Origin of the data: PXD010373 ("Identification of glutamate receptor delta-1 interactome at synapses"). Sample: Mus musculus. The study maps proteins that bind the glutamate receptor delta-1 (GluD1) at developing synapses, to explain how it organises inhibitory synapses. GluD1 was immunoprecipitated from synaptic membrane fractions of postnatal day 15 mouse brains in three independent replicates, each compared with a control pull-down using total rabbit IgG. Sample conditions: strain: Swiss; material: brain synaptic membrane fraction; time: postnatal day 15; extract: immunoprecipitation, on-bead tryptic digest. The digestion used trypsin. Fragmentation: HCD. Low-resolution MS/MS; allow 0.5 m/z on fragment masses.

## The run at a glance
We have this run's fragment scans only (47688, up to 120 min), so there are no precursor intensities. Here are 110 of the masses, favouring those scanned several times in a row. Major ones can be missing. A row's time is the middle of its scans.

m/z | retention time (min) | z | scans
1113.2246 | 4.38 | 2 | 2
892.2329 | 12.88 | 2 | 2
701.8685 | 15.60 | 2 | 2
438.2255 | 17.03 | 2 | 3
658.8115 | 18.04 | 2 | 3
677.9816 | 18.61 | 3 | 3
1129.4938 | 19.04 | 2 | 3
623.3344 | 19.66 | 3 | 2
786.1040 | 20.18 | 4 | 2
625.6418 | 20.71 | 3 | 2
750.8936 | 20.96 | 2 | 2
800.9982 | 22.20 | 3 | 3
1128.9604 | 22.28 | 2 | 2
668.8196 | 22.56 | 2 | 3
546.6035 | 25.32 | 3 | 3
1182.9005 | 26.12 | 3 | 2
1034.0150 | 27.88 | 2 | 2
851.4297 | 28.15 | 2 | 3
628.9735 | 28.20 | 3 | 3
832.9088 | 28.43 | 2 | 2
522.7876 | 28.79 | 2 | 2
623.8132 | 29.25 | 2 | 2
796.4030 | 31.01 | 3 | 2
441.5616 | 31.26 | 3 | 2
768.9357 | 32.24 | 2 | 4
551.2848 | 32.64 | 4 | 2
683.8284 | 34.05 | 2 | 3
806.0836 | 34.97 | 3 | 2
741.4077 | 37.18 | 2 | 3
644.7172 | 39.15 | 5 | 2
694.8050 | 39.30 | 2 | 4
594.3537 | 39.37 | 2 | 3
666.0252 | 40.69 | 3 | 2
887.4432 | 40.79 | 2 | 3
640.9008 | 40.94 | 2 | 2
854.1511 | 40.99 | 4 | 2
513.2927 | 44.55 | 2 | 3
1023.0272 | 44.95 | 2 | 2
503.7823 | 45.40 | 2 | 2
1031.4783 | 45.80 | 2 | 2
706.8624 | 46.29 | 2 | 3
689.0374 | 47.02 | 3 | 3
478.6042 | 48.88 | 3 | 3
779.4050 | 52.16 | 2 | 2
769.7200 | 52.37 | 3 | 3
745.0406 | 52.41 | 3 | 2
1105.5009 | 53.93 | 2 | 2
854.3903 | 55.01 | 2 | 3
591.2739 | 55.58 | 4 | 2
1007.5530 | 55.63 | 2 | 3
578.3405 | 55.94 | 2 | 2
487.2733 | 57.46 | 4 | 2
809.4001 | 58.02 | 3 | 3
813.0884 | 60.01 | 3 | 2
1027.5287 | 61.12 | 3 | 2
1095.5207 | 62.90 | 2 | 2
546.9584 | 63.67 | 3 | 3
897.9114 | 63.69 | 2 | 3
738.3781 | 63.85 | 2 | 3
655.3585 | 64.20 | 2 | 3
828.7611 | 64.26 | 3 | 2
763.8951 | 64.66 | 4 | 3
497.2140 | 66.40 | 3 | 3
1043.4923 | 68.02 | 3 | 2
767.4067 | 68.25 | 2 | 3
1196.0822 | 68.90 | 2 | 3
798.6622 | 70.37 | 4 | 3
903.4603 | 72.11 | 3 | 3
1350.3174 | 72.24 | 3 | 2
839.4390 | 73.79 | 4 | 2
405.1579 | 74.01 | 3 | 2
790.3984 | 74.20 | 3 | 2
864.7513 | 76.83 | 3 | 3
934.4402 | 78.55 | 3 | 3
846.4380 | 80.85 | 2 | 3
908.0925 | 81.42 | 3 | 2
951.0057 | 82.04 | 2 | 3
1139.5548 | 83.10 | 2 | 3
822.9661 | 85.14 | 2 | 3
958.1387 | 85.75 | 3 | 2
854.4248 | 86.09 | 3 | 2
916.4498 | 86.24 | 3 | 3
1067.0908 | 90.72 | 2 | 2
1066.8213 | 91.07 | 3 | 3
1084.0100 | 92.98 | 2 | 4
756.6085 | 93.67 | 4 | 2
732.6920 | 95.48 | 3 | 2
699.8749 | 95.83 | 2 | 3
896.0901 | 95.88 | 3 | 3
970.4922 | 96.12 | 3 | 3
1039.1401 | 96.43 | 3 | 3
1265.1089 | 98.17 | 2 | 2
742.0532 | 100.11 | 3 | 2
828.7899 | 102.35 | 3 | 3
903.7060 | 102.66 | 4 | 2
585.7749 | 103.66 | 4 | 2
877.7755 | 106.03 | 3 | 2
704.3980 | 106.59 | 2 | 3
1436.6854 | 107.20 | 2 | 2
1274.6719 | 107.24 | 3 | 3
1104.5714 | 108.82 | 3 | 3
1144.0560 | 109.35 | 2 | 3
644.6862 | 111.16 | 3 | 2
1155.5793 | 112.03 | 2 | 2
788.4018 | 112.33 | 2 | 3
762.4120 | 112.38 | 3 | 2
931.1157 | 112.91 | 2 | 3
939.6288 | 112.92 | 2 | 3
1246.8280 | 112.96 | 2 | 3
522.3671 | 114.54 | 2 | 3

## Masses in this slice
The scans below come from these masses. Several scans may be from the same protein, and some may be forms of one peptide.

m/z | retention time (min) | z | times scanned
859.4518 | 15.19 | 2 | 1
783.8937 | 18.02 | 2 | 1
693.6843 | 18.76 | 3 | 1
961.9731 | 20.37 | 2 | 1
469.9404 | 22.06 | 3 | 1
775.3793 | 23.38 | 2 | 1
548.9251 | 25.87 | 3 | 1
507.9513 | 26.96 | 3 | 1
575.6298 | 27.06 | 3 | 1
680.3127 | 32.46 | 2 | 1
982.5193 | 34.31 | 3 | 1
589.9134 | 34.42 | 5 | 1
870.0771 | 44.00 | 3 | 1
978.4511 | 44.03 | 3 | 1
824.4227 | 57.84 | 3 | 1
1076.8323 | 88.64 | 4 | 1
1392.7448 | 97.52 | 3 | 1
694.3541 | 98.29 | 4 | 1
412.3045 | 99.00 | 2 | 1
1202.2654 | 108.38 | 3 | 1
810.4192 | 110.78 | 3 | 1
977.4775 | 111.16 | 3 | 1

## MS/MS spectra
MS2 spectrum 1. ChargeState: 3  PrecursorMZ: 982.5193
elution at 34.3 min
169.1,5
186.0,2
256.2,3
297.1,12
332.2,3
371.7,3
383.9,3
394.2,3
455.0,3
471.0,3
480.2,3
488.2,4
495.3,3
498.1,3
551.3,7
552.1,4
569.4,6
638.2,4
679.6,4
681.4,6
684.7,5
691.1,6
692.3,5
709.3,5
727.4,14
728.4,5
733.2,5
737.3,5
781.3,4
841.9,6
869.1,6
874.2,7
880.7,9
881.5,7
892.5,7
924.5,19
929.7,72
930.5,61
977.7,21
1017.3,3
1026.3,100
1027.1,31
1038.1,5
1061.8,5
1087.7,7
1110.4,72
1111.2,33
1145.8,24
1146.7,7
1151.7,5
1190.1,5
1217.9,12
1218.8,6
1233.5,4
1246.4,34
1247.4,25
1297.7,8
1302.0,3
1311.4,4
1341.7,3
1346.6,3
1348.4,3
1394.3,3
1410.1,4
Peptide call: SAPAQGGSAPAPPPPPTHTVQHEGFLLRK [fairly high, 90%]
Peak labels:
m/z 880.7: y_15^2
m/z 977.7: y_17^2
m/z 1026.3: y_18^2
m/z 1061.8: y_19^2
m/z 1110.4: y_20^2
m/z 1145.8: y_21^2
m/z 1217.9: y_23^2
m/z 1246.4: y_24^2
m/z 1394.3: y_27^2
m/z 256.2: b_3
m/z 569.4: b_7
m/z 727.4: b_9
m/z 551.3: b_7-18
m/z 638.2: b_8-18
m/z 709.3: b_9-18
m/z 728.4: b_9+i

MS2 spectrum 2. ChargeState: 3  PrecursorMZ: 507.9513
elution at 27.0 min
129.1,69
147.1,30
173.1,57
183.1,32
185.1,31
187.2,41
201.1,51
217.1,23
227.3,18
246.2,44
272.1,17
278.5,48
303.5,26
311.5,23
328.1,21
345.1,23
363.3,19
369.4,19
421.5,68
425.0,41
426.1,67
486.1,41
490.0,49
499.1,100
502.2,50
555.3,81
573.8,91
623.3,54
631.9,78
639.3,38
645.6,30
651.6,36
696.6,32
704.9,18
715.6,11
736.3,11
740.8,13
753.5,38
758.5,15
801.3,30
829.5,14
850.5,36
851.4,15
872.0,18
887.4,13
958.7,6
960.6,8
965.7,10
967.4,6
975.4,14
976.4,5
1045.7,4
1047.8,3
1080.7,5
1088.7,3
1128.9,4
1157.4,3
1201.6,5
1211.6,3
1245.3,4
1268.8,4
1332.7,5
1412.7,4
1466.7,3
Peptide call: AEQSKQPPTPLLGR [fairly high, 95%]
Peak labels:
m/z 345.1: y_3
m/z 555.3: y_5
m/z 278.5: y_5^2
m/z 753.5: y_7
m/z 850.5: y_8
m/z 426.1: y_8^2
m/z 490.0: y_9^2
m/z 201.1: b_2
m/z 967.4: b_9
m/z 960.6: y_9-18
m/z 1088.7: y_10-18
m/z 183.1: b_2-18
m/z 173.1: a_2
m/z 502.2: p-18^3
m/z 851.4: y_8+i

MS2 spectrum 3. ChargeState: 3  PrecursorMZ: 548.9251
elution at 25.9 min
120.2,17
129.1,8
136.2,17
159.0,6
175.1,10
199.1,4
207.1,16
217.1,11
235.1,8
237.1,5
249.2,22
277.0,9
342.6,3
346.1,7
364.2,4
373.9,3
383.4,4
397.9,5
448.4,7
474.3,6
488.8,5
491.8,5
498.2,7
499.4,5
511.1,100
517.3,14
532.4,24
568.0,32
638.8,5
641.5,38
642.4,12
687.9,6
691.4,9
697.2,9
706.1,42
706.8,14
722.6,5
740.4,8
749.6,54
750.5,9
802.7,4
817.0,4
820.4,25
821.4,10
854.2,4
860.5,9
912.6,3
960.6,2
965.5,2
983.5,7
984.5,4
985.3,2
Peptide call: FSEFASETGTAGRER [high, 99%]
Peak labels:
m/z 175.1: y_1
m/z 517.3: y_4
m/z 373.9: y_7^2
m/z 488.8: y_9^2
m/z 532.4: y_10^2
m/z 568.0: y_11^2
m/z 641.5: y_12^2
m/z 706.1: y_13^2
m/z 749.6: y_14^2
m/z 235.1: b_2
m/z 364.2: b_3
m/z 511.1: b_4
m/z 217.1: b_2-18
m/z 346.1: b_3-18
m/z 207.1: a_2
m/z 120.2: immonium F

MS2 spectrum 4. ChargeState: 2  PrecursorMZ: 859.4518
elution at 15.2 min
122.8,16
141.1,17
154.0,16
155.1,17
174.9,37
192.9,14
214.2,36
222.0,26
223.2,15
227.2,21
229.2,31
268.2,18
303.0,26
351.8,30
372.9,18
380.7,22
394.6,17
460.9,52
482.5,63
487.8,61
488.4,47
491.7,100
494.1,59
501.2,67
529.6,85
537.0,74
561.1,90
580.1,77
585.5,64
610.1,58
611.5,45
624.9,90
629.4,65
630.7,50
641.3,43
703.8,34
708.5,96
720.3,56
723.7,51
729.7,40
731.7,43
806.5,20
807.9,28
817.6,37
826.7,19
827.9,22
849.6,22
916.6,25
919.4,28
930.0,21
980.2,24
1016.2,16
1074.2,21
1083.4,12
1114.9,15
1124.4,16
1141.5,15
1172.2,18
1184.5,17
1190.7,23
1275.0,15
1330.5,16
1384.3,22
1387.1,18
Peptide call: not identified

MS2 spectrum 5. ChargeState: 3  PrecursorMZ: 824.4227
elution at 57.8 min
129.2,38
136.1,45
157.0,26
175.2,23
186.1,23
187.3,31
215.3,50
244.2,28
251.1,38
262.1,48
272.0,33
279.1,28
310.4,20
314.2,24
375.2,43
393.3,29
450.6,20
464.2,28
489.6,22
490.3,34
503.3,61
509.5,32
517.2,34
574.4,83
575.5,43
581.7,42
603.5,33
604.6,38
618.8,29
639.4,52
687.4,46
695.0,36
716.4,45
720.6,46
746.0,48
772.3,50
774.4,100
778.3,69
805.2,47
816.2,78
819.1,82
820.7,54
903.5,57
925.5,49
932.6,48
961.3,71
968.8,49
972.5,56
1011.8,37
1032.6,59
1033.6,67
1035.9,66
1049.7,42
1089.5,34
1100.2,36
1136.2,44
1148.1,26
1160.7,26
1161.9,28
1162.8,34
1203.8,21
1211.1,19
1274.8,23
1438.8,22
Peptide call: KHLQLEQGVENYEESIAQLSR [high, 99%]
Peak labels:
m/z 175.2: y_1
m/z 262.1: y_2
m/z 375.2: y_3
m/z 503.3: y_4
m/z 574.4: y_5
m/z 687.4: y_6
m/z 774.4: y_7
m/z 903.5: y_8
m/z 1032.6: y_9
m/z 1438.8: y_12
m/z 1033.6: b_9
m/z 581.7: b_10^2
m/z 720.6: b_12^2
m/z 517.2: b_9^2 or y_9^2
m/z 136.1: immonium Y

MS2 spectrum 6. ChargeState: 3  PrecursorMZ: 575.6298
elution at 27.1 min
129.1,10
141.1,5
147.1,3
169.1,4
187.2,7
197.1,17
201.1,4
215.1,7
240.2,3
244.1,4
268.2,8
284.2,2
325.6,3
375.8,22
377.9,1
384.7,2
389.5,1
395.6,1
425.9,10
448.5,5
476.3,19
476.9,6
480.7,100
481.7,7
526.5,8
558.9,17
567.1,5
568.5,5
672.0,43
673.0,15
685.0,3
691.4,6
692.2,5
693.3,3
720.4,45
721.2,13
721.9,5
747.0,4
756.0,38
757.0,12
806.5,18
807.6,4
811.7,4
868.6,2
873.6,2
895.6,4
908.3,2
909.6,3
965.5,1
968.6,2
Peptide call: LTAPPEPRPSASSMQR [fairly high, 90%]
Peak labels:
m/z 558.9: y_10^2
m/z 672.0: y_12^2
m/z 720.4: y_13^2
m/z 756.0: y_14^2
m/z 806.5: y_15^2
m/z 215.1: b_2
m/z 197.1: b_2-18
m/z 268.2: b_3-18
m/z 187.2: a_2
m/z 480.7: b_9^2 or y_13^3

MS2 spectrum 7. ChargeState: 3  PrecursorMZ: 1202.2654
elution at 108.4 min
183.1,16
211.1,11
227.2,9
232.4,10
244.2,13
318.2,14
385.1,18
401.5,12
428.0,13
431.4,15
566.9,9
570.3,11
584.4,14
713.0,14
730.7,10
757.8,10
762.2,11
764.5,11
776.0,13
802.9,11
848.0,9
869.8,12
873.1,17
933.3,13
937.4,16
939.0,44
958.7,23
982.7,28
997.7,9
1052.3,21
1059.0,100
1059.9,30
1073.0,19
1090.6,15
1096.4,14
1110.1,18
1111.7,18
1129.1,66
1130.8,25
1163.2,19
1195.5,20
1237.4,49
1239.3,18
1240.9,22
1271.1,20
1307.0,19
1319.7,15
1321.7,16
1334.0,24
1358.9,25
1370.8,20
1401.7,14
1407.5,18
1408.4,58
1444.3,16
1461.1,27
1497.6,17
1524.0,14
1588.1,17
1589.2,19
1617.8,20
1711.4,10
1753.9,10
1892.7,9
Peptide call: unassigned

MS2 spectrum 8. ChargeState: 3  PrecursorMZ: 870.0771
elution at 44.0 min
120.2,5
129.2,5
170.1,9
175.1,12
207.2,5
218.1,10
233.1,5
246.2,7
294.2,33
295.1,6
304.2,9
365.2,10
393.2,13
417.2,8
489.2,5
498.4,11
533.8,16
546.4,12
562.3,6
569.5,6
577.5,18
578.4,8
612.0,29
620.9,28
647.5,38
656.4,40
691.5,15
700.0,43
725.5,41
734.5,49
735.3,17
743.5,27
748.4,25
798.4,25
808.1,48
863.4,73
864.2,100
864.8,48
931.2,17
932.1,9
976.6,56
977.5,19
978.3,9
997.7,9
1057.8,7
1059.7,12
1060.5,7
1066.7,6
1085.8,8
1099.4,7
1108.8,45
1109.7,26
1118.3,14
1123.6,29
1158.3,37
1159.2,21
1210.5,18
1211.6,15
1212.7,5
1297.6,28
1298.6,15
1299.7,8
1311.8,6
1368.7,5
Peptide call: VGHVTERTDASSASSFLDSDELER [high, 99%]
Peak labels:
m/z 175.1: y_1
m/z 304.2: y_2
m/z 417.2: y_3
m/z 546.4: y_4
m/z 748.4: y_6
m/z 863.4: y_7
m/z 976.6: y_8
m/z 1123.6: y_9
m/z 562.3: y_9^2
m/z 1210.5: y_10
m/z 1297.6: y_11
m/z 1368.7: y_12
m/z 1108.8: y_20^2
m/z 1158.3: y_21^2
m/z 294.2: b_3
m/z 393.2: b_4
m/z 498.4: b_9^2
m/z 1066.7: b_10
m/z 533.8: b_10^2
m/z 577.5: b_11^2
m/z 620.9: b_12^2
m/z 1311.8: b_13
m/z 656.4: b_13^2
m/z 700.0: b_14^2
m/z 743.5: b_15^2
m/z 931.2: b_18^2
m/z 798.4: y_15-18^2
m/z 1099.4: y_20-18^2
m/z 612.0: b_12-18^2
m/z 647.5: b_13-18^2
m/z 734.5: b_15-18^2
m/z 129.2: a_2
m/z 365.2: a_4
m/z 864.2: p-18^3
m/z 120.2: immonium F
m/z 1211.6: y_10+i
m/z 1298.6: y_11+i

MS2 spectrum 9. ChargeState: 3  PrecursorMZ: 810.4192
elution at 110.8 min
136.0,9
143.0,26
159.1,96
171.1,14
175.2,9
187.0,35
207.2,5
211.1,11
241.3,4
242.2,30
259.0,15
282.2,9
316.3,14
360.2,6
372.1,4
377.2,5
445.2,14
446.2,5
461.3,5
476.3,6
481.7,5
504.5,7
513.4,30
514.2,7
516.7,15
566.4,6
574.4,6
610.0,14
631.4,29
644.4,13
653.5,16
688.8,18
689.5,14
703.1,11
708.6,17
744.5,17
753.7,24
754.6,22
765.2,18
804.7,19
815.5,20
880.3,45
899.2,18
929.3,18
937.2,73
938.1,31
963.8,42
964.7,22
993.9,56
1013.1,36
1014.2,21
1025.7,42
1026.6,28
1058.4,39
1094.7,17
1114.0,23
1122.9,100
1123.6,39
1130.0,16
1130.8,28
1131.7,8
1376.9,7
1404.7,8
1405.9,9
Peptide call: GIAYVEFVDVSSVPLAIGLTGQR and a calcium ion in place of two protons (+37.947 Da), position not fixed by the fragments [fairly high, 90%]
Peak labels:
m/z 175.2: y_1
m/z 360.2: y_3
m/z 461.3: y_4
m/z 574.4: y_5
m/z 631.4: y_6
m/z 316.3: y_6^2
m/z 744.5: y_7
m/z 815.5: y_8
m/z 1025.7: y_10
m/z 513.4: y_10^2
m/z 880.3: y_17^2
m/z 963.8: y_18^2
m/z 1013.1: y_19^2
m/z 1094.7: y_20^2
m/z 1130.0: y_21^2
m/z 171.1: b_2
m/z 242.2: b_3
m/z 504.5: b_5
m/z 566.4: b_10^2
m/z 610.0: b_11^2
m/z 653.5: b_12^2
m/z 1404.7: b_13
m/z 703.1: b_13^2
m/z 644.4: b_12-18^2
m/z 143.0: a_2
m/z 377.2: a_4
m/z 476.3: a_5
m/z 804.7: p-18^3
m/z 136.0: immonium Y
m/z 1026.6: y_10+i

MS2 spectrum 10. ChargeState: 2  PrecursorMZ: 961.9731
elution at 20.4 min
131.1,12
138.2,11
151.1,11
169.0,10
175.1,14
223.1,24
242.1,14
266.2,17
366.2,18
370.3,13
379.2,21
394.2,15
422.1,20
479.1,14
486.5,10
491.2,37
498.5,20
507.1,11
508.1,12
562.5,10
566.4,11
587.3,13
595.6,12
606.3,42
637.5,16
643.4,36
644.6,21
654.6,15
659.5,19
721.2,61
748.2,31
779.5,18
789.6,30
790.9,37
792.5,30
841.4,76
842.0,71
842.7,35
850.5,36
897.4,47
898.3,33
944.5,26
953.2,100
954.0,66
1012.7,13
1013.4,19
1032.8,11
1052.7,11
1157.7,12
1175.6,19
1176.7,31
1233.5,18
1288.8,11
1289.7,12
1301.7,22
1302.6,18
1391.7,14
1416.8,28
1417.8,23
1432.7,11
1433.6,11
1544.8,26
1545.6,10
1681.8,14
Peptide call: LQHQQLYYQDDSTRK [high, 99%]
Peak labels:
m/z 491.2: y_4
m/z 606.3: y_5
m/z 721.2: y_6
m/z 1012.7: y_8
m/z 1175.6: y_9
m/z 1416.8: y_11
m/z 1544.8: y_12
m/z 1681.8: y_13
m/z 841.4: y_13^2
m/z 242.1: b_2
m/z 379.2: b_3
m/z 748.2: b_6
m/z 659.5: b_10^2
m/z 1432.7: b_11
m/z 507.1: b_4 or y_8^2
m/z 953.2: p-18^2
m/z 1417.8: y_11+i
m/z 1433.6: b_11+i

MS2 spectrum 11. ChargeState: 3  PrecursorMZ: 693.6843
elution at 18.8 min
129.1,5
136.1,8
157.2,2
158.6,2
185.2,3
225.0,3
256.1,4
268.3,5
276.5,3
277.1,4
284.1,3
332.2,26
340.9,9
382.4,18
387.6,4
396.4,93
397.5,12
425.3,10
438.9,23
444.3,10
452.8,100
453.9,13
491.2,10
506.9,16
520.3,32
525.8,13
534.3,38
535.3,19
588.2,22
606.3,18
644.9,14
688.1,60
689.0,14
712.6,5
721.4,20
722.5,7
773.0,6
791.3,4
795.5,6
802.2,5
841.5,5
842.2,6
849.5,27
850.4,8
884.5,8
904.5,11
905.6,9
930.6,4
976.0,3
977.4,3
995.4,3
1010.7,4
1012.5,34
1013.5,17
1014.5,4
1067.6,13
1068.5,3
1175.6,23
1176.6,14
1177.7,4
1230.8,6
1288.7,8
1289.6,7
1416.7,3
Compared with scan 10, this peptide measures about 156.10 Da heavier. Shared peaks include scan 10's y_4, y_5, y_6, y_8, y_9, y_11 and y_13^2. Moved by the same mass: scan 10's b_6 to 904.5 (b_7 here).
Peptide call: RLQHQQLYYQDDSTRK [high, 99%]
Peak labels:
m/z 491.2: y_4
m/z 606.3: y_5
m/z 721.4: y_6
m/z 849.5: y_7
m/z 425.3: y_7^2
m/z 1012.5: y_8
m/z 506.9: y_8^2
m/z 1175.6: y_9
m/z 588.2: y_9^2
m/z 1288.7: y_10
m/z 644.9: y_10^2
m/z 1416.7: y_11
m/z 773.0: y_12^2
m/z 841.5: y_13^2
m/z 268.3: b_4^2
m/z 332.2: b_5^2
m/z 791.3: b_6
m/z 396.4: b_6^2
m/z 904.5: b_7
m/z 452.8: b_7^2
m/z 1067.6: b_8
m/z 534.3: b_8^2
m/z 1230.8: b_9
m/z 995.4: y_8-17
m/z 525.8: b_8-17^2 or b_8-18^2
m/z 688.1: p-18^3
m/z 136.1: immonium Y
m/z 722.5: y_6+i
m/z 850.4: y_7+i
m/z 1013.5: y_8+i
m/z 1068.5: b_8+i
m/z 1176.6: y_9+i
m/z 1289.6: y_10+i

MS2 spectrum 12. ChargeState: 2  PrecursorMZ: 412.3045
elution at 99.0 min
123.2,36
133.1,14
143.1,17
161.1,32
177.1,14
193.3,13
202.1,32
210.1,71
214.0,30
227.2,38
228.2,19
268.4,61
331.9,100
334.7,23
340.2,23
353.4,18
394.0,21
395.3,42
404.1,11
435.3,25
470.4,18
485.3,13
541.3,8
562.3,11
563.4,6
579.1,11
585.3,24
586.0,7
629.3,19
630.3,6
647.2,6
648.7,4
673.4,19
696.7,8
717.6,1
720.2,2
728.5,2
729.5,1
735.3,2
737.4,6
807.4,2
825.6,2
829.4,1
Peptide call: none found

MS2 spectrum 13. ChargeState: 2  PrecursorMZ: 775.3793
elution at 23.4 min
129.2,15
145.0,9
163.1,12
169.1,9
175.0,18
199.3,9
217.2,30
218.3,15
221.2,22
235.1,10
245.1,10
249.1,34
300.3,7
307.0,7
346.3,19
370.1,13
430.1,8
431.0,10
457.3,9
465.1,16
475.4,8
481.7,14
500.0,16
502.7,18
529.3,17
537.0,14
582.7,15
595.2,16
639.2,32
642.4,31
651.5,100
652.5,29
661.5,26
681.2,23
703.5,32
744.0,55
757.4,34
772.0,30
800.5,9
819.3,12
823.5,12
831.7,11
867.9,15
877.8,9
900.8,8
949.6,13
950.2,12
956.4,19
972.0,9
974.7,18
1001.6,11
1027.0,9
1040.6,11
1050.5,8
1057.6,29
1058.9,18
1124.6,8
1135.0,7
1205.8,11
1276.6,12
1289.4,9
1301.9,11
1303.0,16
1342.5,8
Peptide call: [Gln->pyro-Glu]-QHPFTGSTSNHVVR [high, 99%]
Peak labels:
m/z 175.0: y_1
m/z 956.4: y_9
m/z 1057.6: y_10
m/z 529.3: y_10^2
m/z 1301.9: y_12
m/z 249.1: b_2
m/z 346.3: b_3
m/z 1276.6: b_12
m/z 639.2: b_12^2
m/z 642.4: y_12-18^2
m/z 475.4: b_4-18
m/z 221.2: a_2
m/z 465.1: a_4
m/z 651.5: y_12^2 or b_6
m/z 1040.6: b_10 or y_10-17

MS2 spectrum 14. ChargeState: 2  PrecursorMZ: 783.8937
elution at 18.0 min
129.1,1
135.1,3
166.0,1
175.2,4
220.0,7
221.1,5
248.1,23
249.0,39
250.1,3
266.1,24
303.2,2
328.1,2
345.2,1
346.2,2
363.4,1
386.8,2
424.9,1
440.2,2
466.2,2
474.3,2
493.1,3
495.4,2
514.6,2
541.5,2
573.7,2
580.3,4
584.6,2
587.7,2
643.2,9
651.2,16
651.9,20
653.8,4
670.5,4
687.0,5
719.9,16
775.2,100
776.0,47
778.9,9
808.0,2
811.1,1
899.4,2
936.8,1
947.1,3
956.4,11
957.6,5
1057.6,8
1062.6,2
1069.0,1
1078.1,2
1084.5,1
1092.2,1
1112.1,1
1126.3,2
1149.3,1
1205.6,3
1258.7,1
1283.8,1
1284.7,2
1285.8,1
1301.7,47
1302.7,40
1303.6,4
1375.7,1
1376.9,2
Compared with scan 13, the neutral mass is about 17.03 Da heavier. Shared peaks include that scan's y_1, y_9 and y_12. Shifted by that mass: scan 13's b_2 to 266.1.
Peptide call: QHPFTGSTSNHVVR [high, 99%]
Peak labels:
m/z 175.2: y_1
m/z 956.4: y_9
m/z 1301.7: y_12
m/z 719.9: y_13^2
m/z 266.1: b_2
m/z 1284.7: y_12-17
m/z 248.1: b_2-18
m/z 249.0: b_2-17
m/z 346.2: b_3-17
m/z 493.1: b_4-17
m/z 651.2: b_6-17 or y_12^2
m/z 775.2: p-18^2
m/z 957.6: y_9+i
m/z 1285.8: y_12-17+i
m/z 1302.7: y_12+i

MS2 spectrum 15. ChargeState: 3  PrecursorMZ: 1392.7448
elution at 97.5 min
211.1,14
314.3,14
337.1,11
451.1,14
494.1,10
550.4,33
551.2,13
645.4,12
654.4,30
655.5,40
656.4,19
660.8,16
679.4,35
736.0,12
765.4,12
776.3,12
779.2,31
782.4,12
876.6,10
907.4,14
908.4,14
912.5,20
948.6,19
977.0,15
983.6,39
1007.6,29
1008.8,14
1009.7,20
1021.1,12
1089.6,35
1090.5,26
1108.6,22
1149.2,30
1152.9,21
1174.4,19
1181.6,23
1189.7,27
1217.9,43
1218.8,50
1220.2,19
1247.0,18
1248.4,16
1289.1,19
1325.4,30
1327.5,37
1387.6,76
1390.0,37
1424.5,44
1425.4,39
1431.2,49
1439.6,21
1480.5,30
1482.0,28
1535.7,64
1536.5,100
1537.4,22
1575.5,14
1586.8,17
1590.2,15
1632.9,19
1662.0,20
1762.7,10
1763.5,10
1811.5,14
Peptide call: NAQHVEVESIPLPDMPHAPSNILIQDIPLPGAQPPSILK [fairly high, 90%]
Peak labels:
m/z 654.4: y_6
m/z 782.4: y_7
m/z 1007.6: y_10
m/z 1217.9: y_12
m/z 1535.7: y_29^2
m/z 314.3: b_3
m/z 451.1: b_4
m/z 550.4: b_5
m/z 679.4: b_6
m/z 907.4: b_8
m/z 983.6: b_18^2
m/z 1480.5: b_27^2
m/z 1108.6: b_31^3
m/z 765.4: b_14^2 or y_7-17
m/z 1089.6: b_10-18 or b_30^3
m/z 551.2: b_5+i
m/z 1008.8: y_10+i

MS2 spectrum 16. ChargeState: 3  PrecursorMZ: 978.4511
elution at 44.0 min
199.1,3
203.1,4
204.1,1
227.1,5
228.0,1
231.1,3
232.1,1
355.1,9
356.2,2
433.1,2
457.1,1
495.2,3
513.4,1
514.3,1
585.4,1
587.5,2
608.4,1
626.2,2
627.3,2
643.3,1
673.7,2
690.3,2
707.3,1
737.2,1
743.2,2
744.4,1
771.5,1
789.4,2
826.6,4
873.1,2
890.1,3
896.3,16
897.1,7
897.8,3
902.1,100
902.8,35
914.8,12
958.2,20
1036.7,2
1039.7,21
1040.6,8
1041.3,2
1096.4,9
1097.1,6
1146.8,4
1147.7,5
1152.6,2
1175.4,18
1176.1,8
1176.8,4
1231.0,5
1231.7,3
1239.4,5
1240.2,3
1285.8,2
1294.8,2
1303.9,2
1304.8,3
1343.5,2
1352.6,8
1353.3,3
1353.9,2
Peptide call: TEPEQGTLYSPEQTSLHESEGSLGNSR [high, 99%]
Peak labels:
m/z 1285.8: y_12
m/z 914.8: y_17^2
m/z 958.2: y_18^2
m/z 1039.7: y_19^2
m/z 1096.4: y_20^2
m/z 1146.8: y_21^2
m/z 1175.4: y_22^2
m/z 1239.4: y_23^2
m/z 826.6: y_23^3
m/z 1303.9: y_24^2
m/z 902.1: y_25^3
m/z 231.1: b_2
m/z 1294.8: y_24-18^2
m/z 203.1: a_2

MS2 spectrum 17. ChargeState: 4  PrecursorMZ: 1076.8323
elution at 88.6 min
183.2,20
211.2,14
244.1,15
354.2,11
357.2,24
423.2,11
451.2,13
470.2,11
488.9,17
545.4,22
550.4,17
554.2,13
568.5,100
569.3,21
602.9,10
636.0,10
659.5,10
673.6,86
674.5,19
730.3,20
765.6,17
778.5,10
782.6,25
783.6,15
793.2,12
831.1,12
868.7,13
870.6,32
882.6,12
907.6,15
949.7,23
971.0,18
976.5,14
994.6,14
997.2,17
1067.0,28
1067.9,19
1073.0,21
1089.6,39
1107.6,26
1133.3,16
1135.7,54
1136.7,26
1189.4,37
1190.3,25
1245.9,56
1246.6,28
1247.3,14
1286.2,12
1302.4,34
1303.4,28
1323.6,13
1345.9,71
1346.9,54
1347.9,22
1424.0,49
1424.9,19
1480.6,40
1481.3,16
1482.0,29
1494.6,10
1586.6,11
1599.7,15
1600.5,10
Against scan 15, the neutral mass is about 128.09 Da heavier. Shared peaks include scan 15's b_4, b_5, b_8 and b_27^2. Moved by the same mass, divided by the ion's charge: scan 15's y_6 to 782.6 (y_7 here), y_10 to 1135.7 (y_11 here), y_12 to 1345.9 (y_13 here), y_29^2 to 1599.7 (y_30^2 here).
Peptide call: NAQHVEVESIPLPDMPHAPSNILIQDIPLPGAQPPSILKK [fairly high, 90%]
Peak labels:
m/z 782.6: y_7
m/z 1135.7: y_11
m/z 568.5: y_11^2
m/z 1345.9: y_13
m/z 673.6: y_13^2
m/z 730.3: y_14^2
m/z 882.6: y_25^3
m/z 1494.6: y_28^2
m/z 1599.7: y_30^2
m/z 451.2: b_4
m/z 550.4: b_5
m/z 778.5: b_7
m/z 907.6: b_8
m/z 994.6: b_9
m/z 1107.6: b_10
m/z 554.2: b_10^2
m/z 602.9: b_11^2
m/z 659.5: b_12^2
m/z 1189.4: b_22^2
m/z 793.2: b_22^3
m/z 1245.9: b_23^2
m/z 1302.4: b_24^2
m/z 868.7: b_24^3
m/z 1424.0: b_26^2
m/z 949.7: b_26^3
m/z 1480.6: b_27^2
m/z 976.5: b_9-18
m/z 423.2: a_4
m/z 765.6: b_14^2 or y_7-17
m/z 831.1: b_15^2 or b_23^3
m/z 1089.6: b_10-18 or b_30^3
m/z 783.6: y_7+i
m/z 1136.7: y_11+i
m/z 1346.9: y_13+i

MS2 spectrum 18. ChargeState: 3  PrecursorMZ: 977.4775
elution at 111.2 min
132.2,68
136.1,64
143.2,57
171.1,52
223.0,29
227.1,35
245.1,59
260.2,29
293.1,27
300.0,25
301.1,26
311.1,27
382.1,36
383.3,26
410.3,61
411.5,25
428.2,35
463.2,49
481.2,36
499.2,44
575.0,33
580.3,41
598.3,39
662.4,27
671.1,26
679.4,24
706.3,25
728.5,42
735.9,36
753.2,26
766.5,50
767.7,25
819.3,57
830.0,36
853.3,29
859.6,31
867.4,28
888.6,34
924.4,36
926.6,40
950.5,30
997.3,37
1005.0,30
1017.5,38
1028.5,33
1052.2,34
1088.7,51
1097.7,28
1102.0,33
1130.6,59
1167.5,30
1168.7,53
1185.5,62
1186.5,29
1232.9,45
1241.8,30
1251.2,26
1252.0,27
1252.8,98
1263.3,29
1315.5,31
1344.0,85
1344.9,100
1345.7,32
Peptide call: SGPSVAVSVQTKDDVYEAFMKEMEGLL [high, 99%]
Peak labels:
m/z 132.2: y_1
m/z 245.1: y_2
m/z 819.3: y_7
m/z 950.5: y_8
m/z 1097.7: y_9
m/z 1168.7: y_10
m/z 1167.5: y_20^2
m/z 1252.0: y_22^2
m/z 428.2: b_5
m/z 499.2: b_6
m/z 598.3: b_7
m/z 300.0: b_7^2
m/z 735.9: b_15^2
m/z 1185.5: b_22^2
m/z 1315.5: b_24^2
m/z 1344.0: b_25^2
m/z 227.1: y_2-18
m/z 311.1: b_4-18
m/z 580.3: b_7-18
m/z 301.1: a_4
m/z 410.3: y_7^2 or b_5-18
m/z 136.1: immonium Y

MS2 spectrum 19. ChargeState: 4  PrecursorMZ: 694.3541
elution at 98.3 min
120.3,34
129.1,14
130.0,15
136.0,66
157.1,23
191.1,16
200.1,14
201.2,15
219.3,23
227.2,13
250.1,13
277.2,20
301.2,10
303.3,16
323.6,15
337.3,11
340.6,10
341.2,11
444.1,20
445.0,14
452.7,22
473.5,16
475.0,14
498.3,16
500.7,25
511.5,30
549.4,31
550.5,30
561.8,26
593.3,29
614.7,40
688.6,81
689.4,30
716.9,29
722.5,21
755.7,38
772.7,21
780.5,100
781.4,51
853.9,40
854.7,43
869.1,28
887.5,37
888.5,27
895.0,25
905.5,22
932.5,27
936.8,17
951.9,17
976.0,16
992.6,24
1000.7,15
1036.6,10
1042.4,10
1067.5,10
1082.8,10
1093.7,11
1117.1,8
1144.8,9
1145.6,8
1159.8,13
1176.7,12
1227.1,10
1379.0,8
Peptide call: VGMDSTTVNYFALFEVINHSFVRK [high, 99%]
Peak labels:
m/z 303.3: y_2
m/z 549.4: y_4
m/z 887.5: y_7
m/z 1000.7: y_8
m/z 688.6: y_11^2
m/z 780.5: y_13^2
m/z 853.9: y_14^2
m/z 1042.4: y_17^2
m/z 157.1: b_2
m/z 905.5: b_9
m/z 130.0: y_1-17
m/z 129.1: a_2 or y_1-18
m/z 992.6: y_16^2 or b_18-18^2
m/z 120.3: immonium F
m/z 136.0: immonium Y

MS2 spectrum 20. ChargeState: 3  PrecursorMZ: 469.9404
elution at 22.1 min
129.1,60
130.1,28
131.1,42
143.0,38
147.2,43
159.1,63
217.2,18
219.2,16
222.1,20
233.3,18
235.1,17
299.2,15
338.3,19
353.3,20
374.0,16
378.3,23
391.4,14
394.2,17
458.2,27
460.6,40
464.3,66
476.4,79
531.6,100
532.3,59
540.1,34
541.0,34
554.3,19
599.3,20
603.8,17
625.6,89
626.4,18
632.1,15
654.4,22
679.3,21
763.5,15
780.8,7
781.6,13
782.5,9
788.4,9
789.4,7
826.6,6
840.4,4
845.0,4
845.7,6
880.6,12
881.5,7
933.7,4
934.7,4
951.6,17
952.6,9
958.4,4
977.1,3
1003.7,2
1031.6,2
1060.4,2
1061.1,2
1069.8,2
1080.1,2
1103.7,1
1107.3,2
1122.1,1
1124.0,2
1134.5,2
Peptide call: GTGLQAVQQHIKK [high, 99%]
Peak labels:
m/z 147.2: y_1
m/z 781.6: y_6
m/z 391.4: y_6^2
m/z 880.6: y_7
m/z 951.6: y_8
m/z 476.4: y_8^2
m/z 540.1: y_9^2
m/z 625.6: y_11^2
m/z 159.1: b_2
m/z 378.3: b_8^2
m/z 129.1: y_1-18
m/z 131.1: a_2
m/z 464.3: p-18^3
m/z 881.5: y_7+i
m/z 952.6: y_8+i

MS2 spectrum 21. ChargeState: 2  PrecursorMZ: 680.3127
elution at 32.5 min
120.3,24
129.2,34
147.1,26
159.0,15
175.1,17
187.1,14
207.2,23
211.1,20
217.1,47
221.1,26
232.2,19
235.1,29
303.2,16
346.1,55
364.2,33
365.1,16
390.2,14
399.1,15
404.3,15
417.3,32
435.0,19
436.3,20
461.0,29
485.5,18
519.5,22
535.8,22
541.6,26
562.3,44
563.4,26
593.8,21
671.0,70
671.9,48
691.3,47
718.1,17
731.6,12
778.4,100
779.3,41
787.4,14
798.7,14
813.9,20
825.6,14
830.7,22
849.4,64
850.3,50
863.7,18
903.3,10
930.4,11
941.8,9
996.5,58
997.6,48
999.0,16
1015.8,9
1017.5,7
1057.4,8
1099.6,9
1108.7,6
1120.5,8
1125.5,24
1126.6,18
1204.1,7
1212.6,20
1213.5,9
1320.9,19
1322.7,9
Compared with scan 3, the neutral mass is about 285.14 Da lighter. Shared peaks include scan 3's b_2, b_3 and y_1. Shifted by that mass: scan 3's y_4 to 232.2 (y_2 here).
Peptide call: FSEFASETGTAGR [high, 99%]
Peak labels:
m/z 175.1: y_1
m/z 232.2: y_2
m/z 303.2: y_3
m/z 404.3: y_4
m/z 562.3: y_6
m/z 691.3: y_7
m/z 778.4: y_8
m/z 849.4: y_9
m/z 996.5: y_10
m/z 1125.5: y_11
m/z 1212.6: y_12
m/z 235.1: b_2
m/z 364.2: b_3
m/z 1057.4: b_10
m/z 217.1: b_2-18
m/z 207.2: a_2
m/z 346.1: b_3-18 or y_7^2
m/z 671.0: p-18^2
m/z 779.3: y_8+i
m/z 1126.6: y_11+i
m/z 1213.5: y_12+i

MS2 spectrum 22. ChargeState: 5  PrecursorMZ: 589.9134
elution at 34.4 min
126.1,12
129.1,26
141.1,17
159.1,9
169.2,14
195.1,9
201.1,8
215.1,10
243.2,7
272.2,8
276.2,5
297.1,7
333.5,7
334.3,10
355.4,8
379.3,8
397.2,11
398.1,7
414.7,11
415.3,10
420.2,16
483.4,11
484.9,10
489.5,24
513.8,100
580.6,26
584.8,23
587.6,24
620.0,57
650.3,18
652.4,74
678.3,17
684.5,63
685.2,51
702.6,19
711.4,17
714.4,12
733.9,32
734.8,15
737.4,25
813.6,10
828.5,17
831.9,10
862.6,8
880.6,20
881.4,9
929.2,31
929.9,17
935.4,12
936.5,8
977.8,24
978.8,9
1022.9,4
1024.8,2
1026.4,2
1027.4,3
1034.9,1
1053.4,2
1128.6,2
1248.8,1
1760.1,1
Peptide call: SAPAQGGSAPAPPPPPTHTVQHEGFLLRK [fairly high, 90%]
Peak labels:
m/z 733.9: y_6
m/z 862.6: y_7
m/z 831.9: y_14^2
m/z 1760.1: y_15
m/z 880.6: y_15^2
m/z 587.6: y_15^3
m/z 929.2: y_16^2
m/z 620.0: y_16^3
m/z 977.8: y_17^2
m/z 652.4: y_17^3
m/z 684.5: y_18^3
m/z 929.9: y_27^3
m/z 159.1: b_2
m/z 129.1: y_1-18
m/z 1053.4: y_19-17^2
m/z 141.1: b_2-18
m/z 584.8: b_14-18^2
m/z 734.8: y_6+i

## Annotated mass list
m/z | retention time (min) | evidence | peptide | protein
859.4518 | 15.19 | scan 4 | unlabelled | -
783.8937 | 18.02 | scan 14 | QHPFTGSTSNHVVR | Pkp4
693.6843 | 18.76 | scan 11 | RLQHQQLYYQDDSTRK | Pkp4
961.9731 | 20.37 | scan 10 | LQHQQLYYQDDSTRK | Pkp4
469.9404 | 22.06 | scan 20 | GTGLQAVQQHIKK | Sptbn4
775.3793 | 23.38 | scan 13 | [Gln->pyro-Glu]-QHPFTGSTSNHVVR | Pkp4
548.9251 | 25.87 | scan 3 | FSEFASETGTAGRER | Sptbn4
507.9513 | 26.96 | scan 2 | AEQSKQPPTPLLGR | Sptbn4
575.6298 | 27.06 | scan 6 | LTAPPEPRPSASSMQR | Sptbn4
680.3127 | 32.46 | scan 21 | FSEFASETGTAGR | Sptbn4
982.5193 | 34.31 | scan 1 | SAPAQGGSAPAPPPPPTHTVQHEGFLLRK | Sptbn4
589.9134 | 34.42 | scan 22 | SAPAQGGSAPAPPPPPTHTVQHEGFLLRK | Sptbn4
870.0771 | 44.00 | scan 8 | VGHVTERTDASSASSFLDSDELER | Rbm39
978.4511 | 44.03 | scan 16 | TEPEQGTLYSPEQTSLHESEGSLGNSR | Pkp4
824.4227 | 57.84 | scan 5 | KHLQLEQGVENYEESIAQLSR | Sptbn4
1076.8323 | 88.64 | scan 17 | NAQHVEVESIPLPDMPHAPSNILIQDIPLPGAQPPSILKK | Wbp11
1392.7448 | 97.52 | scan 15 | NAQHVEVESIPLPDMPHAPSNILIQDIPLPGAQPPSILK | Wbp11
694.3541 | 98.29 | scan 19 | VGMDSTTVNYFALFEVINHSFVRK | Snx27
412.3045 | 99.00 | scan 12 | unlabelled | -
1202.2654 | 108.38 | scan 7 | unlabelled | -
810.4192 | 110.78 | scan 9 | GIAYVEFVDVSSVPLAIGLTGQR + a calcium ion in place of two protons (+37.947 Da) (site open) | Rbm39
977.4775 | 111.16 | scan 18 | SGPSVAVSVQTKDDVYEAFMKEMEGLL | Wbp11

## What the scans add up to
- Scans 1, 2, 3, 5, 6, 20, 21 and 22: 7 peptides of Spectrin beta chain (Sptbn4, E9PX29). These scans cover residues 1540-1552, 1658-1678, 1765-1779, 1856-1871, 2114-2127 and 2397-2425 of its 2561 residues.
- Scans 8 and 9: 2 peptides of RNA-binding protein 39 (Rbm39, Q8VH51). These scans cover residues 195-217 and 323-346 of its 530 residues.
- Scans 10, 11, 13, 14 and 16: 4 peptides of Plakophilin-4 (Pkp4, Q68FH0). These scans cover residues 118-144, 176-189 and 1107-1122 of its 1190 residues.
- Scans 15, 17 and 18: 3 peptides of WW domain-binding protein 11 (Wbp11, Q923D5). These scans cover residues 130-169 and 615-641 of its 641 residues.